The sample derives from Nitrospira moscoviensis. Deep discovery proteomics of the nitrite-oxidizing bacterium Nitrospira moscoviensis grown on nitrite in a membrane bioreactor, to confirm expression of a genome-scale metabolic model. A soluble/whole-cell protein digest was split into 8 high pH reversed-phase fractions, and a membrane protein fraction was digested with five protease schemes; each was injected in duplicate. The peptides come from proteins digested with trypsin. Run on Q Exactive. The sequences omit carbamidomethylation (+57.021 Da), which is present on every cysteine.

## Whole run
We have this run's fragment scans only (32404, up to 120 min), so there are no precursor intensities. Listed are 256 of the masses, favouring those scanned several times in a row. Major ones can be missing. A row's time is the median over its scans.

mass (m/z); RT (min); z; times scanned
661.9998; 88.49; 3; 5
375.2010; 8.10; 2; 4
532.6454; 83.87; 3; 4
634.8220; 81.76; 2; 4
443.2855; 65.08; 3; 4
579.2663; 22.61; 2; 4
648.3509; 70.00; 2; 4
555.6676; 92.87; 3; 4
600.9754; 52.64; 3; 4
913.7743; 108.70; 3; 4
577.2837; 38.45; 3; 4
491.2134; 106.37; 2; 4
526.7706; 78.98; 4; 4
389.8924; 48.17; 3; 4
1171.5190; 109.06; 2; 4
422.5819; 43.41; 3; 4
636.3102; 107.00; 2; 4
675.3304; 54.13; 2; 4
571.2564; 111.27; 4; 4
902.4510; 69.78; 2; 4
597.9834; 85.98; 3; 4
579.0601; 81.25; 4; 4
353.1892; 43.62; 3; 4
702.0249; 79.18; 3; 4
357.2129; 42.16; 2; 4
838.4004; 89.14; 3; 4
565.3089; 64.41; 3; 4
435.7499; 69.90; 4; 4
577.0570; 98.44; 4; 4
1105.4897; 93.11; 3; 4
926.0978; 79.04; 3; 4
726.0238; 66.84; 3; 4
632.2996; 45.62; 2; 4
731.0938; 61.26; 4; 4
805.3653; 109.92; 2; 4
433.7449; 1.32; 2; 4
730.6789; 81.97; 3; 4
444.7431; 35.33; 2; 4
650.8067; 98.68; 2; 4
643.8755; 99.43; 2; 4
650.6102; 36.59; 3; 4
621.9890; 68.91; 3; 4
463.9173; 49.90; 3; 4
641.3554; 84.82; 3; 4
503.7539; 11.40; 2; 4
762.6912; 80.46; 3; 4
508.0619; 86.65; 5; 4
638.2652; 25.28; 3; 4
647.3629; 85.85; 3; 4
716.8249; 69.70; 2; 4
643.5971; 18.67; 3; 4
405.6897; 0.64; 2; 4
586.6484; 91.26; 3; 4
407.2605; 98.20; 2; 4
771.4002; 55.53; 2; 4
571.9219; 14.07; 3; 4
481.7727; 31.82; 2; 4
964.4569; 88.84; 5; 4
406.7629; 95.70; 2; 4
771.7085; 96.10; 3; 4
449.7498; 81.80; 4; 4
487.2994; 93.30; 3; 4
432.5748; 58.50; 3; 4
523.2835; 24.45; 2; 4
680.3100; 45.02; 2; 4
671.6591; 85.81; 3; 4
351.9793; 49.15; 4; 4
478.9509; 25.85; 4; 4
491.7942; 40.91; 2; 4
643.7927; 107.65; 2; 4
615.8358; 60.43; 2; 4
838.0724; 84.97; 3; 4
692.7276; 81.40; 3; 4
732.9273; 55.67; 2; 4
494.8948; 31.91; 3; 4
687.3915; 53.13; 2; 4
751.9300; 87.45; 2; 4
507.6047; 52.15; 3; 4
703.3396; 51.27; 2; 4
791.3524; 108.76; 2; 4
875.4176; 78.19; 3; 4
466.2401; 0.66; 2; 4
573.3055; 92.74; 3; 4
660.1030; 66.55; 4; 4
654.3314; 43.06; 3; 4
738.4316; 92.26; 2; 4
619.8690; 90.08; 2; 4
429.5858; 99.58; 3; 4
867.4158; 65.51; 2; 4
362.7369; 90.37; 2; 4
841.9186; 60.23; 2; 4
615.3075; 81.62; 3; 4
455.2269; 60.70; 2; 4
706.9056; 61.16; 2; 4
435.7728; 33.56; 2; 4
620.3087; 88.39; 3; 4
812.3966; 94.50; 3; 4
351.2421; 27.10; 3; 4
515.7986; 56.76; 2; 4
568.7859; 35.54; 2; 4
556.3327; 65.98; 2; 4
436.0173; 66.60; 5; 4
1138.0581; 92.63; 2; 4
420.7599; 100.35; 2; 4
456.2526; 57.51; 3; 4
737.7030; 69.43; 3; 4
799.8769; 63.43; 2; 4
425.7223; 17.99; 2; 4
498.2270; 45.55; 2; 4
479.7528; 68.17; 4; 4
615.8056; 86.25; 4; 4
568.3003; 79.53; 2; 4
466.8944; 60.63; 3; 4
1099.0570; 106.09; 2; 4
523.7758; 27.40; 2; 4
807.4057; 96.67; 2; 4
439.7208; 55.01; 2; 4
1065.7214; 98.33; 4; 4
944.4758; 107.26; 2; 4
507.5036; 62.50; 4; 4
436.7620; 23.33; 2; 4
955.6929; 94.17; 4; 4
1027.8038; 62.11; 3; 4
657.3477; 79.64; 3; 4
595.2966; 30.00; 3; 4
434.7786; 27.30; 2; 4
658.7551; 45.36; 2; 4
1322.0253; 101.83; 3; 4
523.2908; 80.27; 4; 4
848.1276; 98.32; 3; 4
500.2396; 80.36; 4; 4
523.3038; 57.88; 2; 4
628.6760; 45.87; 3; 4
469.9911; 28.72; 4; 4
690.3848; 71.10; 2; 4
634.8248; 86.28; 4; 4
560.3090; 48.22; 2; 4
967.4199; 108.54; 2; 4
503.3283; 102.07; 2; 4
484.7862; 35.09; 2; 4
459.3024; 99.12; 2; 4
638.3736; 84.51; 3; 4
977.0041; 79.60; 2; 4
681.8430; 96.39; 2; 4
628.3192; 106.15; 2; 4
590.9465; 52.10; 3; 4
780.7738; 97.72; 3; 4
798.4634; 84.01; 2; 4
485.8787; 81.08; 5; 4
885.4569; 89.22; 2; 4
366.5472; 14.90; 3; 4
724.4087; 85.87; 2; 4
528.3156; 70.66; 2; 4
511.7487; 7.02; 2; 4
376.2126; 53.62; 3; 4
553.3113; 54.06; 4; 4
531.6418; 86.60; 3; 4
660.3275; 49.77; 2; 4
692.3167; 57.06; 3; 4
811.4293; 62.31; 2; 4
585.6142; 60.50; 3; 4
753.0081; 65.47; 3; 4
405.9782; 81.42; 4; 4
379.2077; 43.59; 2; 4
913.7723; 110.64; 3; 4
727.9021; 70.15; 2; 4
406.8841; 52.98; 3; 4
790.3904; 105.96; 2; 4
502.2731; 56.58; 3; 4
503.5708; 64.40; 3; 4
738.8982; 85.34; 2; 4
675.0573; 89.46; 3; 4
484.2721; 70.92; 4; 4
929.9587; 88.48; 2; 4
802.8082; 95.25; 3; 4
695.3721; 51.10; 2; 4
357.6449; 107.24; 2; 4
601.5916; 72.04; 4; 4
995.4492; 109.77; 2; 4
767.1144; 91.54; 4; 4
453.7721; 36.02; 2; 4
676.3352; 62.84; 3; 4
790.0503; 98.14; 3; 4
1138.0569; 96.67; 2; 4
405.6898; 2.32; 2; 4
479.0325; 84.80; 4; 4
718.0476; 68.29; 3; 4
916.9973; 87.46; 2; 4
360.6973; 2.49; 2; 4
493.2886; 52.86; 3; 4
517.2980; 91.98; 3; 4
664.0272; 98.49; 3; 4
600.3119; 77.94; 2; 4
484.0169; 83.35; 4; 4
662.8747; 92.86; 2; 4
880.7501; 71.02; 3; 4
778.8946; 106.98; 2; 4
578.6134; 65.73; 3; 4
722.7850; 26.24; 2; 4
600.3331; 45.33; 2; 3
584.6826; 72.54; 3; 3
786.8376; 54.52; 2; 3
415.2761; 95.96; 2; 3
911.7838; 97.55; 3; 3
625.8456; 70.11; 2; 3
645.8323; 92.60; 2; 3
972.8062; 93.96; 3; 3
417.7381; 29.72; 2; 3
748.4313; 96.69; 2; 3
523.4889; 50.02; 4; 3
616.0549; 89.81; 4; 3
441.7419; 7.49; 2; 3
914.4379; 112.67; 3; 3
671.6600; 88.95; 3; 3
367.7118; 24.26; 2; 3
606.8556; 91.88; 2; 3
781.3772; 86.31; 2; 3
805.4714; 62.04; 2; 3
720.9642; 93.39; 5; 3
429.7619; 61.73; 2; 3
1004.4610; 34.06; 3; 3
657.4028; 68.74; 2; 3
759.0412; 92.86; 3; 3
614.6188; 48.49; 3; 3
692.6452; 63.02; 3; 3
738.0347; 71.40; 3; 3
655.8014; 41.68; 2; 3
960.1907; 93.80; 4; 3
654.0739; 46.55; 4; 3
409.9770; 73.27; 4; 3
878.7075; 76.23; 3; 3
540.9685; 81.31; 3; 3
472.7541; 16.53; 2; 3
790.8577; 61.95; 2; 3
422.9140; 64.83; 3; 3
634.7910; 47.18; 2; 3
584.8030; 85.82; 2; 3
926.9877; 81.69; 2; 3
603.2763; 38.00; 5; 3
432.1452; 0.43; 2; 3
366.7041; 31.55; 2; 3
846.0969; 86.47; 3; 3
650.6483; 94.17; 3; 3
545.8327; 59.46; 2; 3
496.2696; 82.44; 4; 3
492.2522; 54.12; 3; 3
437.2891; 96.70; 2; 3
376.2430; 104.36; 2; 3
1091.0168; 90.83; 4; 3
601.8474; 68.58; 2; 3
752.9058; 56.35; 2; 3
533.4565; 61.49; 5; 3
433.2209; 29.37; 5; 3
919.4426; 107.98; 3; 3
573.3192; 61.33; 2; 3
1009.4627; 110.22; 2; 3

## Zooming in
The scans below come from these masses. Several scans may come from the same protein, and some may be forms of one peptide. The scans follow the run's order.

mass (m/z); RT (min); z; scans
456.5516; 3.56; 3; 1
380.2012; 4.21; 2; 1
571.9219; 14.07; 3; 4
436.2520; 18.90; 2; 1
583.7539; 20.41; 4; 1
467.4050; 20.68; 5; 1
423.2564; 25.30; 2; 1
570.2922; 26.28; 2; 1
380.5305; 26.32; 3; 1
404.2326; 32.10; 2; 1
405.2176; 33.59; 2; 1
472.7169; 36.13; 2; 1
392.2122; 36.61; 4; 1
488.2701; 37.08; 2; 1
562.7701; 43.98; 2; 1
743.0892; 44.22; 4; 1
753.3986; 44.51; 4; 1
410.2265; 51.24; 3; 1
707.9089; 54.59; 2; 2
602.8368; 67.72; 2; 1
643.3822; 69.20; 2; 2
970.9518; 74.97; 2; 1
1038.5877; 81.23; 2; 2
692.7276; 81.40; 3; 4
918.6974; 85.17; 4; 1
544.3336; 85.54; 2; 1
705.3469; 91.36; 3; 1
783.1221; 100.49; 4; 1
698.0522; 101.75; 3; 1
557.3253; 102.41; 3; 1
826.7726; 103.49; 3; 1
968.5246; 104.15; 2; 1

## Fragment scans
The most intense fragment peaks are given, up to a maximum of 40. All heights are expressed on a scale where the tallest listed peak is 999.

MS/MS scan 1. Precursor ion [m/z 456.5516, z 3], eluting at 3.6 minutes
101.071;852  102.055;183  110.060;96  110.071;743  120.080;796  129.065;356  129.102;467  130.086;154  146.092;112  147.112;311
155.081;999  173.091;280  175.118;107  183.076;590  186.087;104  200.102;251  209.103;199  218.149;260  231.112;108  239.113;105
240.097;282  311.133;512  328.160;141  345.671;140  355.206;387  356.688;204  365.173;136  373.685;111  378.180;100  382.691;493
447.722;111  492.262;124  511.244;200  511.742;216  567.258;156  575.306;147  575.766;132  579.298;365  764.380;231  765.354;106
Fragment assignments: 147.112 = y1 | 218.149 = y2 | 355.206 = y3 | 492.262 = y4 | 579.298 = y5 | 764.380 = y7 | 382.691 = y7++ | 129.102 = y1-H2O | 130.086 = y1-NH3 | 345.671 = y6-NH3++ | 373.685 = y7-H2O++ | 511.244 = y9-H2O++ | 511.742 = y9-NH3++ | 183.076 = b2-H2O | 311.133 = b3-H2O | 102.055 = a1 | 173.091 = a2 | 186.087 = int(GQ) | 200.102 = int(AQ) | 209.103 = int(HA) | 328.160 = int(AQQ) | 101.071 = imm. Q | 110.071 = imm. H | 120.080 = imm. F
Sequence: EAQQFGQSHHAK (near certain, 99%)
Protein: Putative octaheme cytochrome c (NITMOv2_1281, A0A0K2GA08)

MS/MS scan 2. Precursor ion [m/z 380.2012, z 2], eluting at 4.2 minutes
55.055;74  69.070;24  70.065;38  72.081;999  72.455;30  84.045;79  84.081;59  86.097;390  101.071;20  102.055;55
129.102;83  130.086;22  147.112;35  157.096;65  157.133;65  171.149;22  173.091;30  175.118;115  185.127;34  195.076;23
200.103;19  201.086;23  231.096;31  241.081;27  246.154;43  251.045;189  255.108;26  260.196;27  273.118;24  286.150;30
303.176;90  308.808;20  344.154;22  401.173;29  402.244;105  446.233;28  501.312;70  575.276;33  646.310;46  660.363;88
Fragment assignments: 175.118 = y1 | 246.154 = y2 | 446.233 = y4 | 575.276 = y5 | 646.310 = y6 | 185.127 = b2 | 157.133 = a2 | 84.045 = imm. E-H2O | 86.097 = imm. L/I | 102.055 = imm. E
Sequence: IAEAEAR (near certain, 99%)
Protein: RND efflux system, membrane fusion protein (NITMOv2_0024, A0A0K2G6A9)

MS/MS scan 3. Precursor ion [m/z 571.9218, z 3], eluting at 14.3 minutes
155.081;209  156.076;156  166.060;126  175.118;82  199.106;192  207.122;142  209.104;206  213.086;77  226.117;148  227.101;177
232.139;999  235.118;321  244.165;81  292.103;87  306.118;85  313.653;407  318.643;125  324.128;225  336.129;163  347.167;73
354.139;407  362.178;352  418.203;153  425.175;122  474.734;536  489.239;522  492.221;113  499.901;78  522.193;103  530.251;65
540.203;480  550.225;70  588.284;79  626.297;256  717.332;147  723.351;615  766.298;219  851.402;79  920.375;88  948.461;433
Fragment assignments: 175.118 = y1 | 232.139 = y2 | 347.167 = y3 | 418.203 = y4 | 489.239 = y5 | 626.297 = y6 | 313.653 = y6++ | 723.351 = y7 | 362.178 = y7++ | 851.402 = y9 | 948.461 = y10 | 474.734 = y10++ | 499.901 = y15+++ | 354.139 = b3 | 425.175 = b4 | 540.203 = b5 | 766.298 = b7 | 920.375 = b9 | 530.251 = y11-H2O++ | 336.129 = b3-H2O | 522.193 = b5-H2O | 155.081 = int(PG) | 199.106 = int(PE-CO) | 207.122 = int(PH-CO) | 209.104 = int(HA) | 213.086 = int(DP) | 226.117 = int(PGA) | 227.101 = int(PE) | 235.118 = int(PH) | 324.128 = int(DHA) | 492.221 = int(PHAAD)
Sequence: TDHADPEPGAPHAADGR (near certain, 99%)
Protein: Putative octaheme cytochrome c (NITMOv2_1281, A0A0K2GA08)

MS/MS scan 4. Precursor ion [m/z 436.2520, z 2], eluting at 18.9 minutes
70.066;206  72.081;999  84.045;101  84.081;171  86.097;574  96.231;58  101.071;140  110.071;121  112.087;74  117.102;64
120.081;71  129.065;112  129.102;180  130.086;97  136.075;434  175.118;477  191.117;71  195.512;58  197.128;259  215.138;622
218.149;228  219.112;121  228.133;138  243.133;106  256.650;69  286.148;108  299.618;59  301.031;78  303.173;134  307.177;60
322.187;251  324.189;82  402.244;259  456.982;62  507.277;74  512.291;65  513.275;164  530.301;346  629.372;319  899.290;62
Fragment assignments: 175.118 = y1 | 303.173 = y2 | 402.244 = y3 | 530.301 = y4 | 629.372 = y5 | 243.133 = b2 | 286.148 = y2-NH3 | 512.291 = y4-H2O | 513.275 = y4-NH3 | 324.189 = b3-H2O | 215.138 = a2 | 228.133 = int(VQ) | 72.081 = imm. V | 84.045 = imm. E-H2O | 86.097 = imm. L/I | 101.071 = imm. Q | 112.087 = imm. R-NH3
Sequence: EIVQVQR (near certain, 99%)
Protein: Radical SAM (Modular protein) (NITMOv2_0404, A0A0K2G7C9)

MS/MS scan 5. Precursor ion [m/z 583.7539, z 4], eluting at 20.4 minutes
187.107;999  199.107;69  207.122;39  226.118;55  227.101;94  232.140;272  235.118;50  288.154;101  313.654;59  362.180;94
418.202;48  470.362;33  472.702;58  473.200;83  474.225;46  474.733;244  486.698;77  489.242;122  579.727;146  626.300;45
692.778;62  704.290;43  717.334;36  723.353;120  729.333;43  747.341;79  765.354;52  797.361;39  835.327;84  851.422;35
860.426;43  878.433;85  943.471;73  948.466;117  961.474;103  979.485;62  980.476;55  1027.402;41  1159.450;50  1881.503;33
Compared with scan 3, the neutral mass is about 618.24 Da heavier. The peaks in common include scan 3's y5, y6, y6++, y7, y7++, y9, y10 and y10++.
Fragment assignments: 232.140 = y2 | 418.202 = y4 | 489.242 = y5 | 626.300 = y6 | 313.654 = y6++ | 723.353 = y7 | 362.180 = y7++ | 851.422 = y9 | 948.466 = y10 | 474.733 = y10++ | 835.327 = b7 | 486.698 = b8++ | 579.727 = b10++ | 692.778 = b12++ | 226.118 = int(PGA)
Sequence: MDDTRTDHADPEPGAPHAADGR (very likely, 90%)
Protein: Putative octaheme cytochrome c (NITMOv2_1281, A0A0K2GA08)

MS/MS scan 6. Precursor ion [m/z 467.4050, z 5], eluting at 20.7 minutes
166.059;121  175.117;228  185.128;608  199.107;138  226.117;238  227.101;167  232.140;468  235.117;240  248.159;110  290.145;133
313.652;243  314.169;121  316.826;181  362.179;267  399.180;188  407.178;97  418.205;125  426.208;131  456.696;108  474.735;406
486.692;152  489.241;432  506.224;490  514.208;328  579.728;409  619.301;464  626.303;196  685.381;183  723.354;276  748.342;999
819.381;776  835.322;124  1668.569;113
Fragment assignments: 175.117 = y1 | 232.140 = y2 | 418.205 = y4 | 489.241 = y5 | 626.303 = y6 | 313.652 = y6++ | 723.354 = y7 | 362.179 = y7++ | 426.208 = y9++ | 474.735 = y10++ | 316.826 = y10+++ | 835.322 = b7 | 486.692 = b8++ | 579.728 = b10++ | 226.117 = int(PGA)
Sequence: MDDTRTDHADPEPGAPHAADGR isolated at M+1 (near certain, 99%)
Protein: Putative octaheme cytochrome c (NITMOv2_1281, A0A0K2GA08)

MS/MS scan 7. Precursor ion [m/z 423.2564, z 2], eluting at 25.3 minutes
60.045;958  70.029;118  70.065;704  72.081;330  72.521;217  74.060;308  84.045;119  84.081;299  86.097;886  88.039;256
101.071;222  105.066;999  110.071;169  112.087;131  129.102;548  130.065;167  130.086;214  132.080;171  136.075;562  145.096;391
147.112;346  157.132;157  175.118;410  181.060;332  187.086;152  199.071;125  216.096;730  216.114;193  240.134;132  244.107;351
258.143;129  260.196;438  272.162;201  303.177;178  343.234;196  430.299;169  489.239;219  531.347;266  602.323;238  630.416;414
Fragment assignments: 147.112 = y1 | 260.196 = y2 | 430.299 = y4 | 531.347 = y5 | 630.416 = y6 | 216.096 = b2 | 129.102 = y1-H2O | 130.086 = y1-NH3 | 199.071 = b2-NH3 | 60.045 = a1 | 240.134 = int(VTG-H2O) | 258.143 = int(VTG) | 72.081 = imm. V | 74.060 = imm. T | 84.045 = imm. Q-NH3 | 84.081 = imm. K-NH3 | 86.097 = imm. L/I | 101.071 = imm. Q
Sequence: SQVTGILK (near certain, 99%)
Protein: RND efflux system, membrane fusion protein (NITMOv2_0024, A0A0K2G6A9)

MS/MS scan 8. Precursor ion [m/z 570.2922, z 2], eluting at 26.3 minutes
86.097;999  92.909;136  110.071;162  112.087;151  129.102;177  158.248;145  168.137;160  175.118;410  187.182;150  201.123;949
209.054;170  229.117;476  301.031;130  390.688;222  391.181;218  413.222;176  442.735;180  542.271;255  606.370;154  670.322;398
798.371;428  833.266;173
Fragment assignments: 175.118 = y1 | 413.222 = y3 | 542.271 = y4 | 670.322 = y5 | 798.371 = y6 | 229.117 = b2 | 390.688 = y6-H2O++ | 391.181 = y6-NH3++ | 201.123 = a2 | 86.097 = imm. L/I | 110.071 = imm. H | 112.087 = imm. R-NH3
Sequence: DLLQQETHR (near certain, 99%)
Protein: Putative octaheme cytochrome c (NITMOv2_1281, A0A0K2GA08)

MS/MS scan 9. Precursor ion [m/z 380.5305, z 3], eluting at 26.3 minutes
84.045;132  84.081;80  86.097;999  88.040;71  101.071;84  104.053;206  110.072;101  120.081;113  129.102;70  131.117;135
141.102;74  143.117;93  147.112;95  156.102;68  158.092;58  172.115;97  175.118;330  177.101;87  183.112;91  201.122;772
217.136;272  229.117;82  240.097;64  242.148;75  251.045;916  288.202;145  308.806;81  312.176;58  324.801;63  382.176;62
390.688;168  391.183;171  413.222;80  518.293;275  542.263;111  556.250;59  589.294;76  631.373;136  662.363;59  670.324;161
The same neutral mass as scan 8, at another charge and at about the same time. Shared peaks include scan 8's b2, y1, y3, y4 and y5.
Fragment assignments: 175.118 = y1 | 312.176 = y2 | 413.222 = y3 | 542.263 = y4 | 670.324 = y5 | 229.117 = b2 | 158.092 = y1-NH3 | 390.688 = y6-H2O++ | 391.183 = y6-NH3++ | 88.040 = a1 | 201.122 = a2 | 242.148 = int(LQ) | 84.045 = imm. E-H2O | 86.097 = imm. L/I | 101.071 = imm. Q | 110.072 = imm. H
Sequence: DLLQQETHR (near certain, 99%)
Protein: Putative octaheme cytochrome c (NITMOv2_1281, A0A0K2GA08)

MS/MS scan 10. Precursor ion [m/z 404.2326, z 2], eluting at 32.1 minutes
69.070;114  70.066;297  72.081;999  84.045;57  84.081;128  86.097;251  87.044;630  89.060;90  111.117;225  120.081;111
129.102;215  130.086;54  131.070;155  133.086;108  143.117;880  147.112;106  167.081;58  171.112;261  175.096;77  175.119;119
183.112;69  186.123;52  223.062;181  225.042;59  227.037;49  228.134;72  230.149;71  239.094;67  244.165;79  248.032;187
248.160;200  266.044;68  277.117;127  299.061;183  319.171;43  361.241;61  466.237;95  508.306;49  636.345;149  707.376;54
Fragment assignments: 147.112 = y1 | 248.160 = y2 | 361.241 = y3 | 508.306 = y4 | 171.112 = b2 | 129.102 = y1-H2O | 130.086 = y1-NH3 | 230.149 = y2-H2O | 143.117 = a2 | 277.117 = int(EF) | 72.081 = imm. V | 84.045 = imm. E-H2O | 84.081 = imm. K-NH3 | 86.097 = imm. L/I | 120.081 = imm. F
Sequence: AVEFLTK (near certain, 98%)
Protein: Radical SAM (Modular protein) (NITMOv2_0404, A0A0K2G7C9)
Likely interfering peptide: VAGLFSGR, charge 2, m/z 403.73; its peaks: 175.119 = y1 | 228.134 = b3 | 319.171 = y3 | 466.237 = y4 | 636.345 = y6 | 707.376 = y7

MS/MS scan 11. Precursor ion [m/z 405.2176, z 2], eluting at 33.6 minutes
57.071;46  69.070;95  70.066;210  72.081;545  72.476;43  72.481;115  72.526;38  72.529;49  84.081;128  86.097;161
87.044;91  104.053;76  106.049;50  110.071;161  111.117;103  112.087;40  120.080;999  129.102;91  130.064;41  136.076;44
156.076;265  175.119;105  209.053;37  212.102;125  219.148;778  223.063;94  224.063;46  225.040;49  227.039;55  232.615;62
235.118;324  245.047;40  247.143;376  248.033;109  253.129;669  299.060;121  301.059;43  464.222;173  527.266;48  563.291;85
Fragment assignments: 156.076 = y1 | 253.129 = y2 | 464.222 = y4 | 232.615 = y4++ | 563.291 = y5 | 247.143 = b2 | 235.118 = y2-H2O | 219.148 = a2 | 212.102 = int(PN) | 70.066 = imm. P | 72.081 = imm. V | 110.071 = imm. H | 120.080 = imm. F
Sequence: FVVPNPH (very likely, 90%)
Protein: RND efflux system, membrane fusion protein (NITMOv2_0024, A0A0K2G6A9)

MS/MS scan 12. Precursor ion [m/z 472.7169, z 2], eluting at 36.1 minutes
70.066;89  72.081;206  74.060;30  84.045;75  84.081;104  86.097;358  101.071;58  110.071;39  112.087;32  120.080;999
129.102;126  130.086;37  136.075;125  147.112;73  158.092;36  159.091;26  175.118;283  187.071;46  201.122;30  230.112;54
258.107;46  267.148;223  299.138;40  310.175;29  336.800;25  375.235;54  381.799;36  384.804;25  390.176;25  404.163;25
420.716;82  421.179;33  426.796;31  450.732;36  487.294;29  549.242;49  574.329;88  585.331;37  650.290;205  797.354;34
Fragment assignments: 175.118 = y1 | 421.179 = y3 | 549.242 = y4 | 650.290 = y5 | 797.354 = y6 | 158.092 = y1-NH3 | 404.163 = y3-NH3 | 390.176 = y6-H2O++ | 267.148 = a2 | 230.112 = int(TQ) | 74.060 = imm. T | 84.045 = imm. Q-NH3 | 101.071 = imm. Q | 112.087 = imm. R-NH3 | 120.080 = imm. F
Sequence: FFTQMDR (near certain, 99%)
Protein: Putative octaheme cytochrome c (NITMOv2_1281, A0A0K2GA08)

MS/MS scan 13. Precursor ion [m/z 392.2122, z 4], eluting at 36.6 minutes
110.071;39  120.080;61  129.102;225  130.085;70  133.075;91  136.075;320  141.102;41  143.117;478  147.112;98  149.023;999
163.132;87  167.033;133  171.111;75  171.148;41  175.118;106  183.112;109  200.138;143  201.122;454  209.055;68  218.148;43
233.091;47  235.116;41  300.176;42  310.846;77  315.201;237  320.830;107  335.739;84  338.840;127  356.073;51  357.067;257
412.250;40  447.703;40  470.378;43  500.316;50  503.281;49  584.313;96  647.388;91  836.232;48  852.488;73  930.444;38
Fragment assignments: 147.112 = y1 | 218.148 = y2 | 315.201 = y3 | 500.316 = y5 | 647.388 = y6 | 584.313 = y10++ | 171.111 = b2 | 129.102 = y1-H2O | 130.085 = y1-NH3 | 200.138 = y2-H2O | 201.122 = y2-NH3 | 143.117 = a2 | 120.080 = imm. F | 136.075 = imm. Y
Sequence: GIDLYNDKFGKPAK (near certain, 99%)
Protein: Putative octaheme cytochrome c (NITMOv2_1281, A0A0K2GA08)

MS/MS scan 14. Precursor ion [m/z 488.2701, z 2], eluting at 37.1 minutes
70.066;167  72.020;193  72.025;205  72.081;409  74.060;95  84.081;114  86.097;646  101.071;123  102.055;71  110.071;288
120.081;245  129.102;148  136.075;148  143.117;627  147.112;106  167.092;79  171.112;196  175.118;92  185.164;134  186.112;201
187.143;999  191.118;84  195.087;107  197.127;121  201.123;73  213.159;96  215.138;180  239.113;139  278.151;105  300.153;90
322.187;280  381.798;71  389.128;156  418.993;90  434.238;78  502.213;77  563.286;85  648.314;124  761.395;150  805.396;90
Fragment assignments: 147.112 = y1 | 648.314 = y6 | 761.395 = y7 | 215.138 = b2 | 129.102 = y1-H2O | 197.127 = b2-H2O | 74.060 = a1 | 187.143 = a2 | 300.153 = int(DAI) | 389.128 = int(DSDA) | 84.081 = imm. K-NH3 | 86.097 = imm. L/I
Sequence: TLIDSDAIK (very likely, 90%)
Protein: Radical SAM (Modular protein) (NITMOv2_0404, A0A0K2G7C9)

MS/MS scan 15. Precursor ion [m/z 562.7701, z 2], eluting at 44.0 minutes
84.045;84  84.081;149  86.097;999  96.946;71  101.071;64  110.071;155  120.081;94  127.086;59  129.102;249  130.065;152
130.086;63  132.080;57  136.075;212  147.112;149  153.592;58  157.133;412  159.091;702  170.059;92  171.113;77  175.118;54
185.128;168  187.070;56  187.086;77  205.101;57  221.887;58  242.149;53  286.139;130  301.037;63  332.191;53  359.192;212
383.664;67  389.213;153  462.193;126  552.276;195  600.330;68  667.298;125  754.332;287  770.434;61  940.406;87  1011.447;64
Fragment assignments: 147.112 = y1 | 332.191 = y3 | 389.213 = y4 | 552.276 = y5 | 667.298 = y6 | 754.332 = y7 | 940.406 = y8 | 1011.447 = y9 | 185.128 = b2 | 129.102 = y1-H2O | 130.086 = y1-NH3 | 462.193 = y8-NH3++ | 157.133 = a2 | 84.045 = imm. Q-NH3 | 84.081 = imm. K-NH3 | 86.097 = imm. L/I | 101.071 = imm. Q | 136.075 = imm. Y | 159.091 = imm. W
Sequence: LAWSDYGGQK (near certain, 99%)
Protein: Orotate phosphoribosyltransferase (Modular protein) (NITMOv2_4558, A0A0K2GK03)

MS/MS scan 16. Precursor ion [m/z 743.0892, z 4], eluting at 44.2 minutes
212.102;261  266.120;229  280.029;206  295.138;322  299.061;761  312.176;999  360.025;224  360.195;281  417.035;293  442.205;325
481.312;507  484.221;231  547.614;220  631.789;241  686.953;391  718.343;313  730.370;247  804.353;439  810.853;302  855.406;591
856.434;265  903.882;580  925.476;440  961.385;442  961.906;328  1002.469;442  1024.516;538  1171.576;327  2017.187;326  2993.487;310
Fragment assignments: no assignments
Sequence: no peptide assigned

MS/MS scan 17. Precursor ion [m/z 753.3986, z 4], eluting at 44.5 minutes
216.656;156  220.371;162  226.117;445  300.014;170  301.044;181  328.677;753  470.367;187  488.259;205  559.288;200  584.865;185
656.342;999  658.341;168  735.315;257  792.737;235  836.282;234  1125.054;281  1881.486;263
Fragment assignments: 488.259 = y5 | 559.288 = y6 | 656.342 = y7 | 328.677 = y7++ | 792.737 = y25+++ | 226.117 = int(PGA)
Sequence: LVPGAPVKPVPAAEAVRN(deam)GQAGDGTPAGAANR isolated at M+1 (toss-up, 55%) / something unlisted (toss-up, 45%)
Protein: RND efflux system, membrane fusion protein (NITMOv2_0024, A0A0K2G6A9), if the peptide is right

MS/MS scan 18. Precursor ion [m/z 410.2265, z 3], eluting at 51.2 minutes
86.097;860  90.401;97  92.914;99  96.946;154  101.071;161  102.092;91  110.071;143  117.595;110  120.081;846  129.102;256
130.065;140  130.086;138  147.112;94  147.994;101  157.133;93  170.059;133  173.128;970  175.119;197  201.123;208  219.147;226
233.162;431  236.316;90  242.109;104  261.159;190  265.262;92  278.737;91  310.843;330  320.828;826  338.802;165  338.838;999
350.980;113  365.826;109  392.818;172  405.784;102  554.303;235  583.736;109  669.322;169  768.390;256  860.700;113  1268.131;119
Fragment assignments: 175.119 = y1 | 554.303 = y4 | 669.322 = y5 | 768.390 = y6 | 201.123 = b2 | 173.128 = a2 | 86.097 = imm. L/I | 110.071 = imm. H | 120.081 = imm. F
Sequence: TVLFVDEIHR (near certain, 99%)
Protein: Replication-associated recombination protein A (NITMOv2_4058, A0A0K2GIL3)

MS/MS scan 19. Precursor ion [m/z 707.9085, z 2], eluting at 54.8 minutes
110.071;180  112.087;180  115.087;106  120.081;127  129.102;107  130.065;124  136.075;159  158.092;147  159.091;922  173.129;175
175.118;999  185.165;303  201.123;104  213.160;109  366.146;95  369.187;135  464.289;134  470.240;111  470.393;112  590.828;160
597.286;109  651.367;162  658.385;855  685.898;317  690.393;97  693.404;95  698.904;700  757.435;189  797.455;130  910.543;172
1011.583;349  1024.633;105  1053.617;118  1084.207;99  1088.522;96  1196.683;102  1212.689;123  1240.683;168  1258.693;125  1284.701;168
Fragment assignments: 175.118 = y1 | 658.385 = y6 | 464.289 = y8++ | 651.367 = y11++ | 201.123 = b2 | 757.435 = b6 | 158.092 = y1-NH3 | 797.455 = y7-NH3 | 910.543 = y8-NH3 | 1011.583 = y9-NH3 | 1196.683 = y10-H2O | 1284.701 = y11-NH3 | 369.187 = b3-H2O | 470.240 = b4-H2O | 173.129 = a2 | 698.904 = precursor-H2O++ | 112.087 = imm. R-NH3 | 159.091 = imm. W
Sequence: ISWTLRPVVSTR (very likely, 90%)
Protein: Putative octaheme cytochrome c (NITMOv2_1281, A0A0K2GA08)

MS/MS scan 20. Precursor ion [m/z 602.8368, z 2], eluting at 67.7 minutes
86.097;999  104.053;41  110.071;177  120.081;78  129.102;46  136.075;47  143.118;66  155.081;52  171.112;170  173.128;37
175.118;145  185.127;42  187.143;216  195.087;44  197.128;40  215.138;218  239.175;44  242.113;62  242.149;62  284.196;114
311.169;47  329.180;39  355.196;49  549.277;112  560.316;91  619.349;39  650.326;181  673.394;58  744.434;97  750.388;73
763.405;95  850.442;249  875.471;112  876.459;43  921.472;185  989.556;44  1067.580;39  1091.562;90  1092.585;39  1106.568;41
Fragment assignments: 175.118 = y1 | 549.277 = y5 | 650.326 = y6 | 763.405 = y7 | 850.442 = y8 | 921.472 = y9 | 171.112 = b2 | 284.196 = b3 | 143.118 = a2 | 185.127 = int(LA) | 242.149 = int(GLA) | 329.180 = int(GLAS) | 86.097 = imm. L/I | 104.053 = imm. M
Sequence: IGLASLTGSVMR (near certain, 99%)
Protein: Putative Peptidase M16 (NITMOv2_4602, A0A0K2GJE6)
Likely interfering peptide: TLIMALGTGIGR, charge 2, m/z 601.85; its peaks: 215.138 = b2 | 560.316 = y6 | 673.394 = y7 | 744.434 = y8 | 875.471 = y9

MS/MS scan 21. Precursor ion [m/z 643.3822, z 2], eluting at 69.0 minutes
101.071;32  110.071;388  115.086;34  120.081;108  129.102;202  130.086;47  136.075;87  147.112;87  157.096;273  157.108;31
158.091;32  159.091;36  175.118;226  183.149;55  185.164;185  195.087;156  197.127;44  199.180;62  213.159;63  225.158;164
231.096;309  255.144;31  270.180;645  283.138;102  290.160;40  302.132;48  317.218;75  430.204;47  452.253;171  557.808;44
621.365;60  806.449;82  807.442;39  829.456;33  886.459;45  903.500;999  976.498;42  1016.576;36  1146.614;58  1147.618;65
Fragment assignments: 175.118 = y1 | 621.365 = y5 | 806.449 = y7 | 903.500 = y8 | 452.253 = y8++ | 1016.576 = y9 | 157.096 = b2 | 270.180 = b3 | 157.108 = y1-H2O | 158.091 = y1-NH3 | 129.102 = a2 | 185.164 = int(VL-CO) | 213.159 = int(VL) | 283.138 = int(PGQ) | 430.204 = int(PGQF) | 101.071 = imm. Q | 120.081 = imm. F
Sequence: GVLLPGQFVTVR (near certain, 99%)
Protein: RND efflux system, membrane fusion protein (NITMOv2_0024, A0A0K2G6A9)

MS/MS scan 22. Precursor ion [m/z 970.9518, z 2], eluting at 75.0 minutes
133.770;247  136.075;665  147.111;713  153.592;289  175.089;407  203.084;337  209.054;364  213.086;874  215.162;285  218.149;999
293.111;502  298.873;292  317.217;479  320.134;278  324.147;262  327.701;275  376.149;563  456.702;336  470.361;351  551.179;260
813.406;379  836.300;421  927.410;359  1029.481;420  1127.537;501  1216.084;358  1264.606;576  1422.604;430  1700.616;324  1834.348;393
Fragment assignments: 147.111 = y1 | 218.149 = y2 | 317.217 = y3 | 813.406 = y7 | 1127.537 = y9 | 1264.606 = y10 | 203.084 = b2 | 175.089 = a2 | 376.149 = int(PDY) | 136.075 = imm. Y
Sequence: MAPDYVHWQGFYEVAK (very likely, 90%)
Protein: Putative octaheme cytochrome c (NITMOv2_1281, A0A0K2GA08)

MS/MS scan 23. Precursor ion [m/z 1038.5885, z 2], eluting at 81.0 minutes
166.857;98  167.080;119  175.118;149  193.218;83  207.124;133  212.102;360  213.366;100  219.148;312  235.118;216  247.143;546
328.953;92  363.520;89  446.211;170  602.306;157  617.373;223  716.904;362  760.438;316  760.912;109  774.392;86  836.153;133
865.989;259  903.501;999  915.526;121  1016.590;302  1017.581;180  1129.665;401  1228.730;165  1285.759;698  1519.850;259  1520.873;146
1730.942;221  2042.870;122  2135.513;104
Relative to scan 21, the neutral mass is about 790.41 Da heavier. The peaks in common include scan 21's y1, y8 and y9.
Fragment assignments: 175.118 = y1 | 903.501 = y8 | 1016.590 = y9 | 1129.665 = y10 | 1228.730 = y11 | 1285.759 = y12 | 1519.850 = y14 | 760.438 = y14++ | 1730.942 = y16 | 865.989 = y16++ | 915.526 = y17++ | 247.143 = b2 | 774.392 = b7-NH3 | 219.148 = a2 | 207.124 = int(PH-CO) | 212.102 = int(PN) | 235.118 = int(PH) | 446.211 = int(PNPH) | 602.306 = int(PNPHGV) | 617.373 = int(PHGVLL)
Sequence: FVVPNPHGVLLPGQFVTVR (near certain, 99%)
Protein: RND efflux system, membrane fusion protein (NITMOv2_0024, A0A0K2G6A9)

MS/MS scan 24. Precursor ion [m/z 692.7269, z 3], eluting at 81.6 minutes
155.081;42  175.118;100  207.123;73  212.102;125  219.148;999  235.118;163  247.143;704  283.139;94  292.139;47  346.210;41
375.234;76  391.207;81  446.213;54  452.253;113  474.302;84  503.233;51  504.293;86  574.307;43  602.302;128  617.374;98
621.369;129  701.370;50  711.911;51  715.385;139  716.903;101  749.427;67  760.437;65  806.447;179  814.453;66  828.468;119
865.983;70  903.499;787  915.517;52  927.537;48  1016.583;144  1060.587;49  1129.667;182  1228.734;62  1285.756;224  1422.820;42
Same neutral mass as scan 23, in a different charge state. The peaks in common include that scan's y8, y9, y10, y11, y12, y14++, y16++ and y17++.
Fragment assignments: 175.118 = y1 | 375.234 = y3 | 474.302 = y4 | 621.369 = y5 | 749.427 = y6 | 806.447 = y7 | 903.499 = y8 | 452.253 = y8++ | 1016.583 = y9 | 1129.667 = y10 | 1228.734 = y11 | 1285.756 = y12 | 1422.820 = y13 | 711.911 = y13++ | 760.437 = y14++ | 865.983 = y16++ | 915.517 = y17++ | 247.143 = b2 | 346.210 = b3 | 1060.587 = b10 | 219.148 = a2 | 155.081 = int(PG) | 207.123 = int(PH-CO) | 212.102 = int(PN) | 235.118 = int(PH) | 283.139 = int(PGQ) | 292.139 = int(PHG) | 391.207 = int(PHGV) | 446.213 = int(PNPH) | 503.233 = int(PNPHG) | 504.293 = int(PHGVL) | 602.302 = int(PNPHGV) | 617.374 = int(PHGVLL)
Sequence: FVVPNPHGVLLPGQFVTVR (near certain, 99%)
Protein: RND efflux system, membrane fusion protein (NITMOv2_0024, A0A0K2G6A9)

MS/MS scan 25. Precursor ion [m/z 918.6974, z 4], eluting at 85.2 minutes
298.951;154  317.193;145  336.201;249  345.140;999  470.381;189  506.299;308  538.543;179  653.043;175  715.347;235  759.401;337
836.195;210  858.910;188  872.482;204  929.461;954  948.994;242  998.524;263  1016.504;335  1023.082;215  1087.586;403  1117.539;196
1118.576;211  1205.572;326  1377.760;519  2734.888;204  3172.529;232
Fragment assignments: 317.193 = y3 | 929.461 = y9 | 1016.504 = y10 | 1117.539 = y11 | 715.347 = y14++ | 336.201 = b3 | 858.910 = b14++
Sequence: VHVLDFDKEEEFVEEVPVTPQSTSPSDEAIAAR isolated at M+1 (toss-up, 60%) / something unlisted (toss-up, 40%)
Protein: HyfR-type DNA-binding transcriptional activator (Modular protein) (NITMOv2_0435, A0A0K2G7B6), if the peptide is right

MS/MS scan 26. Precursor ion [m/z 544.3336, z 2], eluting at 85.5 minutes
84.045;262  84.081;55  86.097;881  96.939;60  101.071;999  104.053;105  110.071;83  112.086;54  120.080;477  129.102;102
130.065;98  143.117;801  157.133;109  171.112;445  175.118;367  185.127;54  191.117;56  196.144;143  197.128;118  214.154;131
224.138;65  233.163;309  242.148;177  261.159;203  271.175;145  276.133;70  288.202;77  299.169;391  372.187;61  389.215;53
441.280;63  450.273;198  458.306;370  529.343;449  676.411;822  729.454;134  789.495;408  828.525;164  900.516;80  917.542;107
Fragment assignments: 175.118 = y1 | 288.202 = y2 | 458.306 = y4 | 529.343 = y5 | 676.411 = y6 | 789.495 = y7 | 171.112 = b2 | 299.169 = b3 | 441.280 = y4-NH3 | 143.117 = a2 | 271.175 = a3 | 214.154 = int(LQ-CO) | 233.163 = int(IF-CO) | 242.148 = int(LQ) | 261.159 = int(IF) | 276.133 = int(FAG) | 389.215 = int(QIF) | 84.045 = imm. Q-NH3 | 86.097 = imm. L/I | 101.071 = imm. Q | 112.086 = imm. R-NH3 | 120.080 = imm. F
Sequence: GLQIFAGLLR (near certain, 99%)
Protein: Putative Peptidase M16 (NITMOv2_4602, A0A0K2GJE6)

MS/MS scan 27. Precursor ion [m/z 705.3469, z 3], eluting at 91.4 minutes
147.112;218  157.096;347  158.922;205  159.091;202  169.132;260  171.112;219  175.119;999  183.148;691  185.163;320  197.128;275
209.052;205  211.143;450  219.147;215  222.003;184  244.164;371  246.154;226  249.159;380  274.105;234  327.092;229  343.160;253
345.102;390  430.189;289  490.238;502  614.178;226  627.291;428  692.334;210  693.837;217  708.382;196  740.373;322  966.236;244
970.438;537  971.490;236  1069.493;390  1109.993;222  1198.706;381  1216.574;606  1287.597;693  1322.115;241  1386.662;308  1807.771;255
Fragment assignments: 175.119 = y1 | 490.238 = y4 | 627.291 = y5 | 740.373 = y6 | 970.438 = y8 | 1069.493 = y9 | 1216.574 = y10 | 1287.597 = y11 | 1386.662 = y12 | 693.837 = y12++ | 157.096 = b2 | 343.160 = int(DGGI) | 345.102 = int(DDGG)
Sequence: VGIDDGGIVAFVDDLHNSNR isolated at M+1 (near certain, 99%)
Protein: Radical SAM (Modular protein) (NITMOv2_0404, A0A0K2G7C9)

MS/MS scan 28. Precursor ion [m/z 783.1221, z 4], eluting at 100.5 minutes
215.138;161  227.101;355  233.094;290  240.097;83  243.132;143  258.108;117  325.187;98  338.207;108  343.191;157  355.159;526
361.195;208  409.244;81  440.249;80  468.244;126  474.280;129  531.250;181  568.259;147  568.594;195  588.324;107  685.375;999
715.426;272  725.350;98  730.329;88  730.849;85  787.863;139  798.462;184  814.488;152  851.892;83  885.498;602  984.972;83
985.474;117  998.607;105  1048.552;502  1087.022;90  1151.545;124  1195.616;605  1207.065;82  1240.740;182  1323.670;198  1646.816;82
Fragment assignments: 361.195 = y2 | 474.280 = y3 | 588.324 = y4 | 685.375 = y5 | 343.191 = y5++ | 798.462 = y6 | 885.498 = y7 | 1048.552 = y8 | 1195.616 = y9 | 1323.670 = y10 | 984.972 = y15++ | 1087.022 = y17++ | 1151.545 = y18++ | 233.094 = b2 | 1207.065 = y19-NH3++ | 227.101 = int(PE) | 240.097 = int(EQ-H2O) | 258.108 = int(EQ) | 325.187 = int(LPN) | 355.159 = int(PEQ) | 468.244 = int(PEQL) | 985.474 = y15++ isotope
Sequence: MTPEQLQEGFHWANHQFYSLPNIWR (near certain, 99%)
Protein: Radical SAM (Modular protein) (NITMOv2_0404, A0A0K2G7C9)

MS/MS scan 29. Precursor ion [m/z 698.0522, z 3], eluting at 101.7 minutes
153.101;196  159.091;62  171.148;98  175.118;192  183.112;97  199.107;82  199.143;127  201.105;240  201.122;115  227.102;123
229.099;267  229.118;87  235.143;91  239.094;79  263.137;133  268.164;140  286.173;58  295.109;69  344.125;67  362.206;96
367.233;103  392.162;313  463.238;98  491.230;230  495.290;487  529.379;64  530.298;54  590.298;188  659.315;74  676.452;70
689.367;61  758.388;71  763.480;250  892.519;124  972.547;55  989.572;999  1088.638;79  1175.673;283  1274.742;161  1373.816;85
Fragment assignments: 175.118 = y1 | 529.379 = y4 | 676.452 = y5 | 763.480 = y6 | 892.519 = y7 | 989.572 = y8 | 495.290 = y8++ | 1088.638 = y9 | 1175.673 = y10 | 1274.742 = y11 | 1373.816 = y12 | 229.118 = b2 | 972.547 = y8-NH3 | 201.122 = a2 | 171.148 = int(VV-CO) | 199.107 = int(PE-CO) | 199.143 = int(VV) | 201.105 = int(PM-CO) | 227.102 = int(PE) | 229.099 = int(PM) | 235.143 = int(YV-CO) | 263.137 = int(YV) | 268.164 = int(VVS-H2O) | 286.173 = int(VVS) | 295.109 = int(MY) | 344.125 = int(DPM) | 362.206 = int(YVV) | 392.162 = int(PMY) | 491.230 = int(PMYV) | 590.298 = int(PMYVV) | 689.367 = int(PMYVVV)
Sequence: IDPMYVVVSVPESFLLKR (near certain, 99%)
Protein: RND efflux system, membrane fusion protein (NITMOv2_0024, A0A0K2G6A9)

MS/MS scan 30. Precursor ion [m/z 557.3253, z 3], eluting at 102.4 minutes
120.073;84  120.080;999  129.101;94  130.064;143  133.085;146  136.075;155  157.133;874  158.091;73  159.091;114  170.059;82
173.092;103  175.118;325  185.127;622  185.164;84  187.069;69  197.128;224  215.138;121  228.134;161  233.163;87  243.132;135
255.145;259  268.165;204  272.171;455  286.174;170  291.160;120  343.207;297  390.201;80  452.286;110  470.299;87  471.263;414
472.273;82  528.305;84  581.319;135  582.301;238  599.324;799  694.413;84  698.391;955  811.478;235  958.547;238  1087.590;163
Fragment assignments: 175.118 = y1 | 272.171 = y2 | 343.207 = y3 | 471.263 = y4 | 599.324 = y5 | 698.391 = y6 | 811.478 = y7 | 958.547 = y8 | 1087.590 = y9 | 185.127 = b2 | 470.299 = b5 | 158.091 = y1-NH3 | 255.145 = y2-NH3 | 582.301 = y5-NH3 | 452.286 = b5-H2O | 694.413 = b7-H2O | 157.133 = a2 | 173.092 = int(TA) | 197.128 = int(LT-H2O) | 215.138 = int(LT) | 228.134 = int(VQ) | 243.132 = int(LE) | 268.165 = int(LTA-H2O) | 286.174 = int(LTA) | 390.201 = int(LEF) | 120.080 = imm. F
Sequence: ALLTALEFIVQQAPR (near certain, 98%)
Protein: Replication-associated recombination protein A (NITMOv2_4058, A0A0K2GIL3)

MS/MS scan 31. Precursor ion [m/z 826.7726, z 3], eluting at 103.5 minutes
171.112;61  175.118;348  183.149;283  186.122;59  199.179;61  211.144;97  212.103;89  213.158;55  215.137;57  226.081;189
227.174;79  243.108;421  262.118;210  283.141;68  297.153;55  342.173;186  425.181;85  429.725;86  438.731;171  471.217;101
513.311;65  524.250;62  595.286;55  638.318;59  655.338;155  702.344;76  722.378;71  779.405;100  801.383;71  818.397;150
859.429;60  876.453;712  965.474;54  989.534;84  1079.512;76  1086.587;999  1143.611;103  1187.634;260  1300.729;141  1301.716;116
Fragment assignments: 175.118 = y1 | 722.378 = y6 | 779.405 = y7 | 876.453 = y8 | 438.731 = y8++ | 989.534 = y9 | 1086.587 = y10 | 1187.634 = y11 | 1300.729 = y12 | 243.108 = b2 | 342.173 = b3 | 471.217 = b4 | 655.338 = b6 | 818.397 = b7 | 965.474 = b8 | 1079.512 = b9 | 859.429 = y8-NH3 | 429.725 = y8-H2O++ | 226.081 = b2-NH3 | 638.318 = b6-NH3 | 801.383 = b7-NH3 | 183.149 = int(PL-CO) | 211.144 = int(PL) | 213.158 = int(VL) | 215.137 = int(LT) | 262.118 = int(FN) | 425.181 = int(YFN) | 524.250 = int(YFNV)
Sequence: NQVELAYFNVLTPLPGTALFDR (near certain, 99%)
Protein: Radical SAM (Modular protein) (NITMOv2_0404, A0A0K2G7C9)

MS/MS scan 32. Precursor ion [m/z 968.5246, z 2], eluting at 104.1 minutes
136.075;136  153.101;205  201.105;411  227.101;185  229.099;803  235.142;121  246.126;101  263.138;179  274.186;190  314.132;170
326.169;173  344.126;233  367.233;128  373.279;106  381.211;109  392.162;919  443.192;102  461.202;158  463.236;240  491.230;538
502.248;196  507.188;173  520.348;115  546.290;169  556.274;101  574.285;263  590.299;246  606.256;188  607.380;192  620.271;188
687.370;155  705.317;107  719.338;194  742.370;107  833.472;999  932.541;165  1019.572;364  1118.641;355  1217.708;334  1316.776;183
Against scan 29, the neutral mass is about 156.10 Da lighter. Moved by the same mass: that scan's y4 to 373.279 (y3 here), y5 to 520.348 (y4 here), y6 to 607.380 (y5 here), y8 to 833.472 (y7 here), y9 to 932.541 (y8 here).
Fragment assignments: 373.279 = y3 | 520.348 = y4 | 607.380 = y5 | 833.472 = y7 | 932.541 = y8 | 1019.572 = y9 | 1118.641 = y10 | 1217.708 = y11 | 1316.776 = y12 | 326.169 = b3 | 620.271 = b5 | 719.338 = b6 | 314.132 = int(PES) | 344.126 = int(DPM) | 392.162 = int(PMY) | 461.202 = int(PESF) | 491.230 = int(PMYV) | 507.188 = int(DPMY) | 574.285 = int(PESFL) | 590.299 = int(PMYVV) | 687.370 = int(PESFLL) | 136.075 = imm. Y
Sequence: IDPMYVVVSVPESFLLK (near certain, 99%)
Protein: RND efflux system, membrane fusion protein (NITMOv2_0024, A0A0K2G6A9)

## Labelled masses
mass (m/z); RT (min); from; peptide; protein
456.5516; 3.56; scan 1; EAQQFGQSHHAK; Putative octaheme cytochrome c (A0A0K2GA08)
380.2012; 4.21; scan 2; IAEAEAR; RND efflux system, membrane fusion protein (A0A0K2G6A9)
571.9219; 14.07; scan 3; TDHADPEPGAPHAADGR; Putative octaheme cytochrome c (A0A0K2GA08)
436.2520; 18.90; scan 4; EIVQVQR; Radical SAM (Modular protein) (A0A0K2G7C9)
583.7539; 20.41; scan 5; MDDTRTDHADPEPGAPHAADGR; Putative octaheme cytochrome c (A0A0K2GA08)
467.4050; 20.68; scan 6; MDDTRTDHADPEPGAPHAADGR isolated at M+1; Putative octaheme cytochrome c (A0A0K2GA08)
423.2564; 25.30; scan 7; SQVTGILK; RND efflux system, membrane fusion protein (A0A0K2G6A9)
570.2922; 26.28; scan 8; DLLQQETHR; Putative octaheme cytochrome c (A0A0K2GA08)
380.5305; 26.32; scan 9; DLLQQETHR; Putative octaheme cytochrome c (A0A0K2GA08)
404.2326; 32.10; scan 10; AVEFLTK; Radical SAM (Modular protein) (A0A0K2G7C9)
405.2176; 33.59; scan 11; FVVPNPH; RND efflux system, membrane fusion protein (A0A0K2G6A9)
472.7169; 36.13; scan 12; FFTQMDR; Putative octaheme cytochrome c (A0A0K2GA08)
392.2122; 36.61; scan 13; GIDLYNDKFGKPAK; Putative octaheme cytochrome c (A0A0K2GA08)
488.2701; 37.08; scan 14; TLIDSDAIK; Radical SAM (Modular protein) (A0A0K2G7C9)
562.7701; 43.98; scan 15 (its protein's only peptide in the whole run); LAWSDYGGQK; Orotate phosphoribosyltransferase (Modular protein) (A0A0K2GK03) (rests on one peptide)
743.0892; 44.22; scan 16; not assigned; -
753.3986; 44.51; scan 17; LVPGAPVKPVPAAEAVRN(deam)GQAGDGTPAGAANR isolated at M+1 (uncertain); RND efflux system, membrane fusion protein (A0A0K2G6A9), if the peptide is right
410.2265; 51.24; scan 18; TVLFVDEIHR; Replication-associated recombination protein A (A0A0K2GIL3)
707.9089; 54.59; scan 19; ISWTLRPVVSTR; Putative octaheme cytochrome c (A0A0K2GA08)
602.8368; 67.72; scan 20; IGLASLTGSVMR; Putative Peptidase M16 (A0A0K2GJE6)
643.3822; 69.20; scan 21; GVLLPGQFVTVR; RND efflux system, membrane fusion protein (A0A0K2G6A9)
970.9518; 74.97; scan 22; MAPDYVHWQGFYEVAK; Putative octaheme cytochrome c (A0A0K2GA08)
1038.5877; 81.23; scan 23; FVVPNPHGVLLPGQFVTVR; RND efflux system, membrane fusion protein (A0A0K2G6A9)
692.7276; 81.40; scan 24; FVVPNPHGVLLPGQFVTVR; RND efflux system, membrane fusion protein (A0A0K2G6A9)
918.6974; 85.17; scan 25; VHVLDFDKEEEFVEEVPVTPQSTSPSDEAIAAR isolated at M+1 (uncertain); HyfR-type DNA-binding transcriptional activator (Modular protein) (A0A0K2G7B6), if the peptide is right
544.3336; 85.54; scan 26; GLQIFAGLLR; Putative Peptidase M16 (A0A0K2GJE6)
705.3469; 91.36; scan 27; VGIDDGGIVAFVDDLHNSNR isolated at M+1; Radical SAM (Modular protein) (A0A0K2G7C9)
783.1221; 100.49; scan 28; MTPEQLQEGFHWANHQFYSLPNIWR; Radical SAM (Modular protein) (A0A0K2G7C9)
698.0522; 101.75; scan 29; IDPMYVVVSVPESFLLKR; RND efflux system, membrane fusion protein (A0A0K2G6A9)
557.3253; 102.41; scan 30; ALLTALEFIVQQAPR; Replication-associated recombination protein A (A0A0K2GIL3)
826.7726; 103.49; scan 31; NQVELAYFNVLTPLPGTALFDR; Radical SAM (Modular protein) (A0A0K2G7C9)
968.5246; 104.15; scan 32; IDPMYVVVSVPESFLLK; RND efflux system, membrane fusion protein (A0A0K2G6A9)

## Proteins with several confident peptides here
- Scans 1, 3, 5, 6, 8, 9, 12, 13, 19 and 22: 8 peptides of Putative octaheme cytochrome c (NITMOv2_1281, A0A0K2GA08). These scans cover residues 1-22, 134-145, 301-312, 339-359, 402-417 and 437-445 of its 474 residues.
- Scans 2, 7, 11, 21, 23, 24, 29 and 32: 7 peptides of RND efflux system, membrane fusion protein (NITMOv2_0024, A0A0K2G6A9). These scans cover residues 75-82, 117-123, 213-230 and 283-301 of its 415 residues. Scan 17 may belong here too.
- Scans 4, 10, 14, 27, 28 and 31: 6 peptides of Radical SAM (Modular protein) (NITMOv2_0404, A0A0K2G7C9). These scans cover residues 220-226, 253-272, 373-401, 428-452 and 590-598 of its 637 residues.
- Scans 18 and 30: 2 peptides of Replication-associated recombination protein A (NITMOv2_4058, A0A0K2GIL3). These scans cover residues 118-127 and 220-234 of its 431 residues.
- Scans 20 and 26: 2 peptides of Putative Peptidase M16 (NITMOv2_4602, A0A0K2GJE6). These scans cover residues 99-110 and 156-165 of its 492 residues.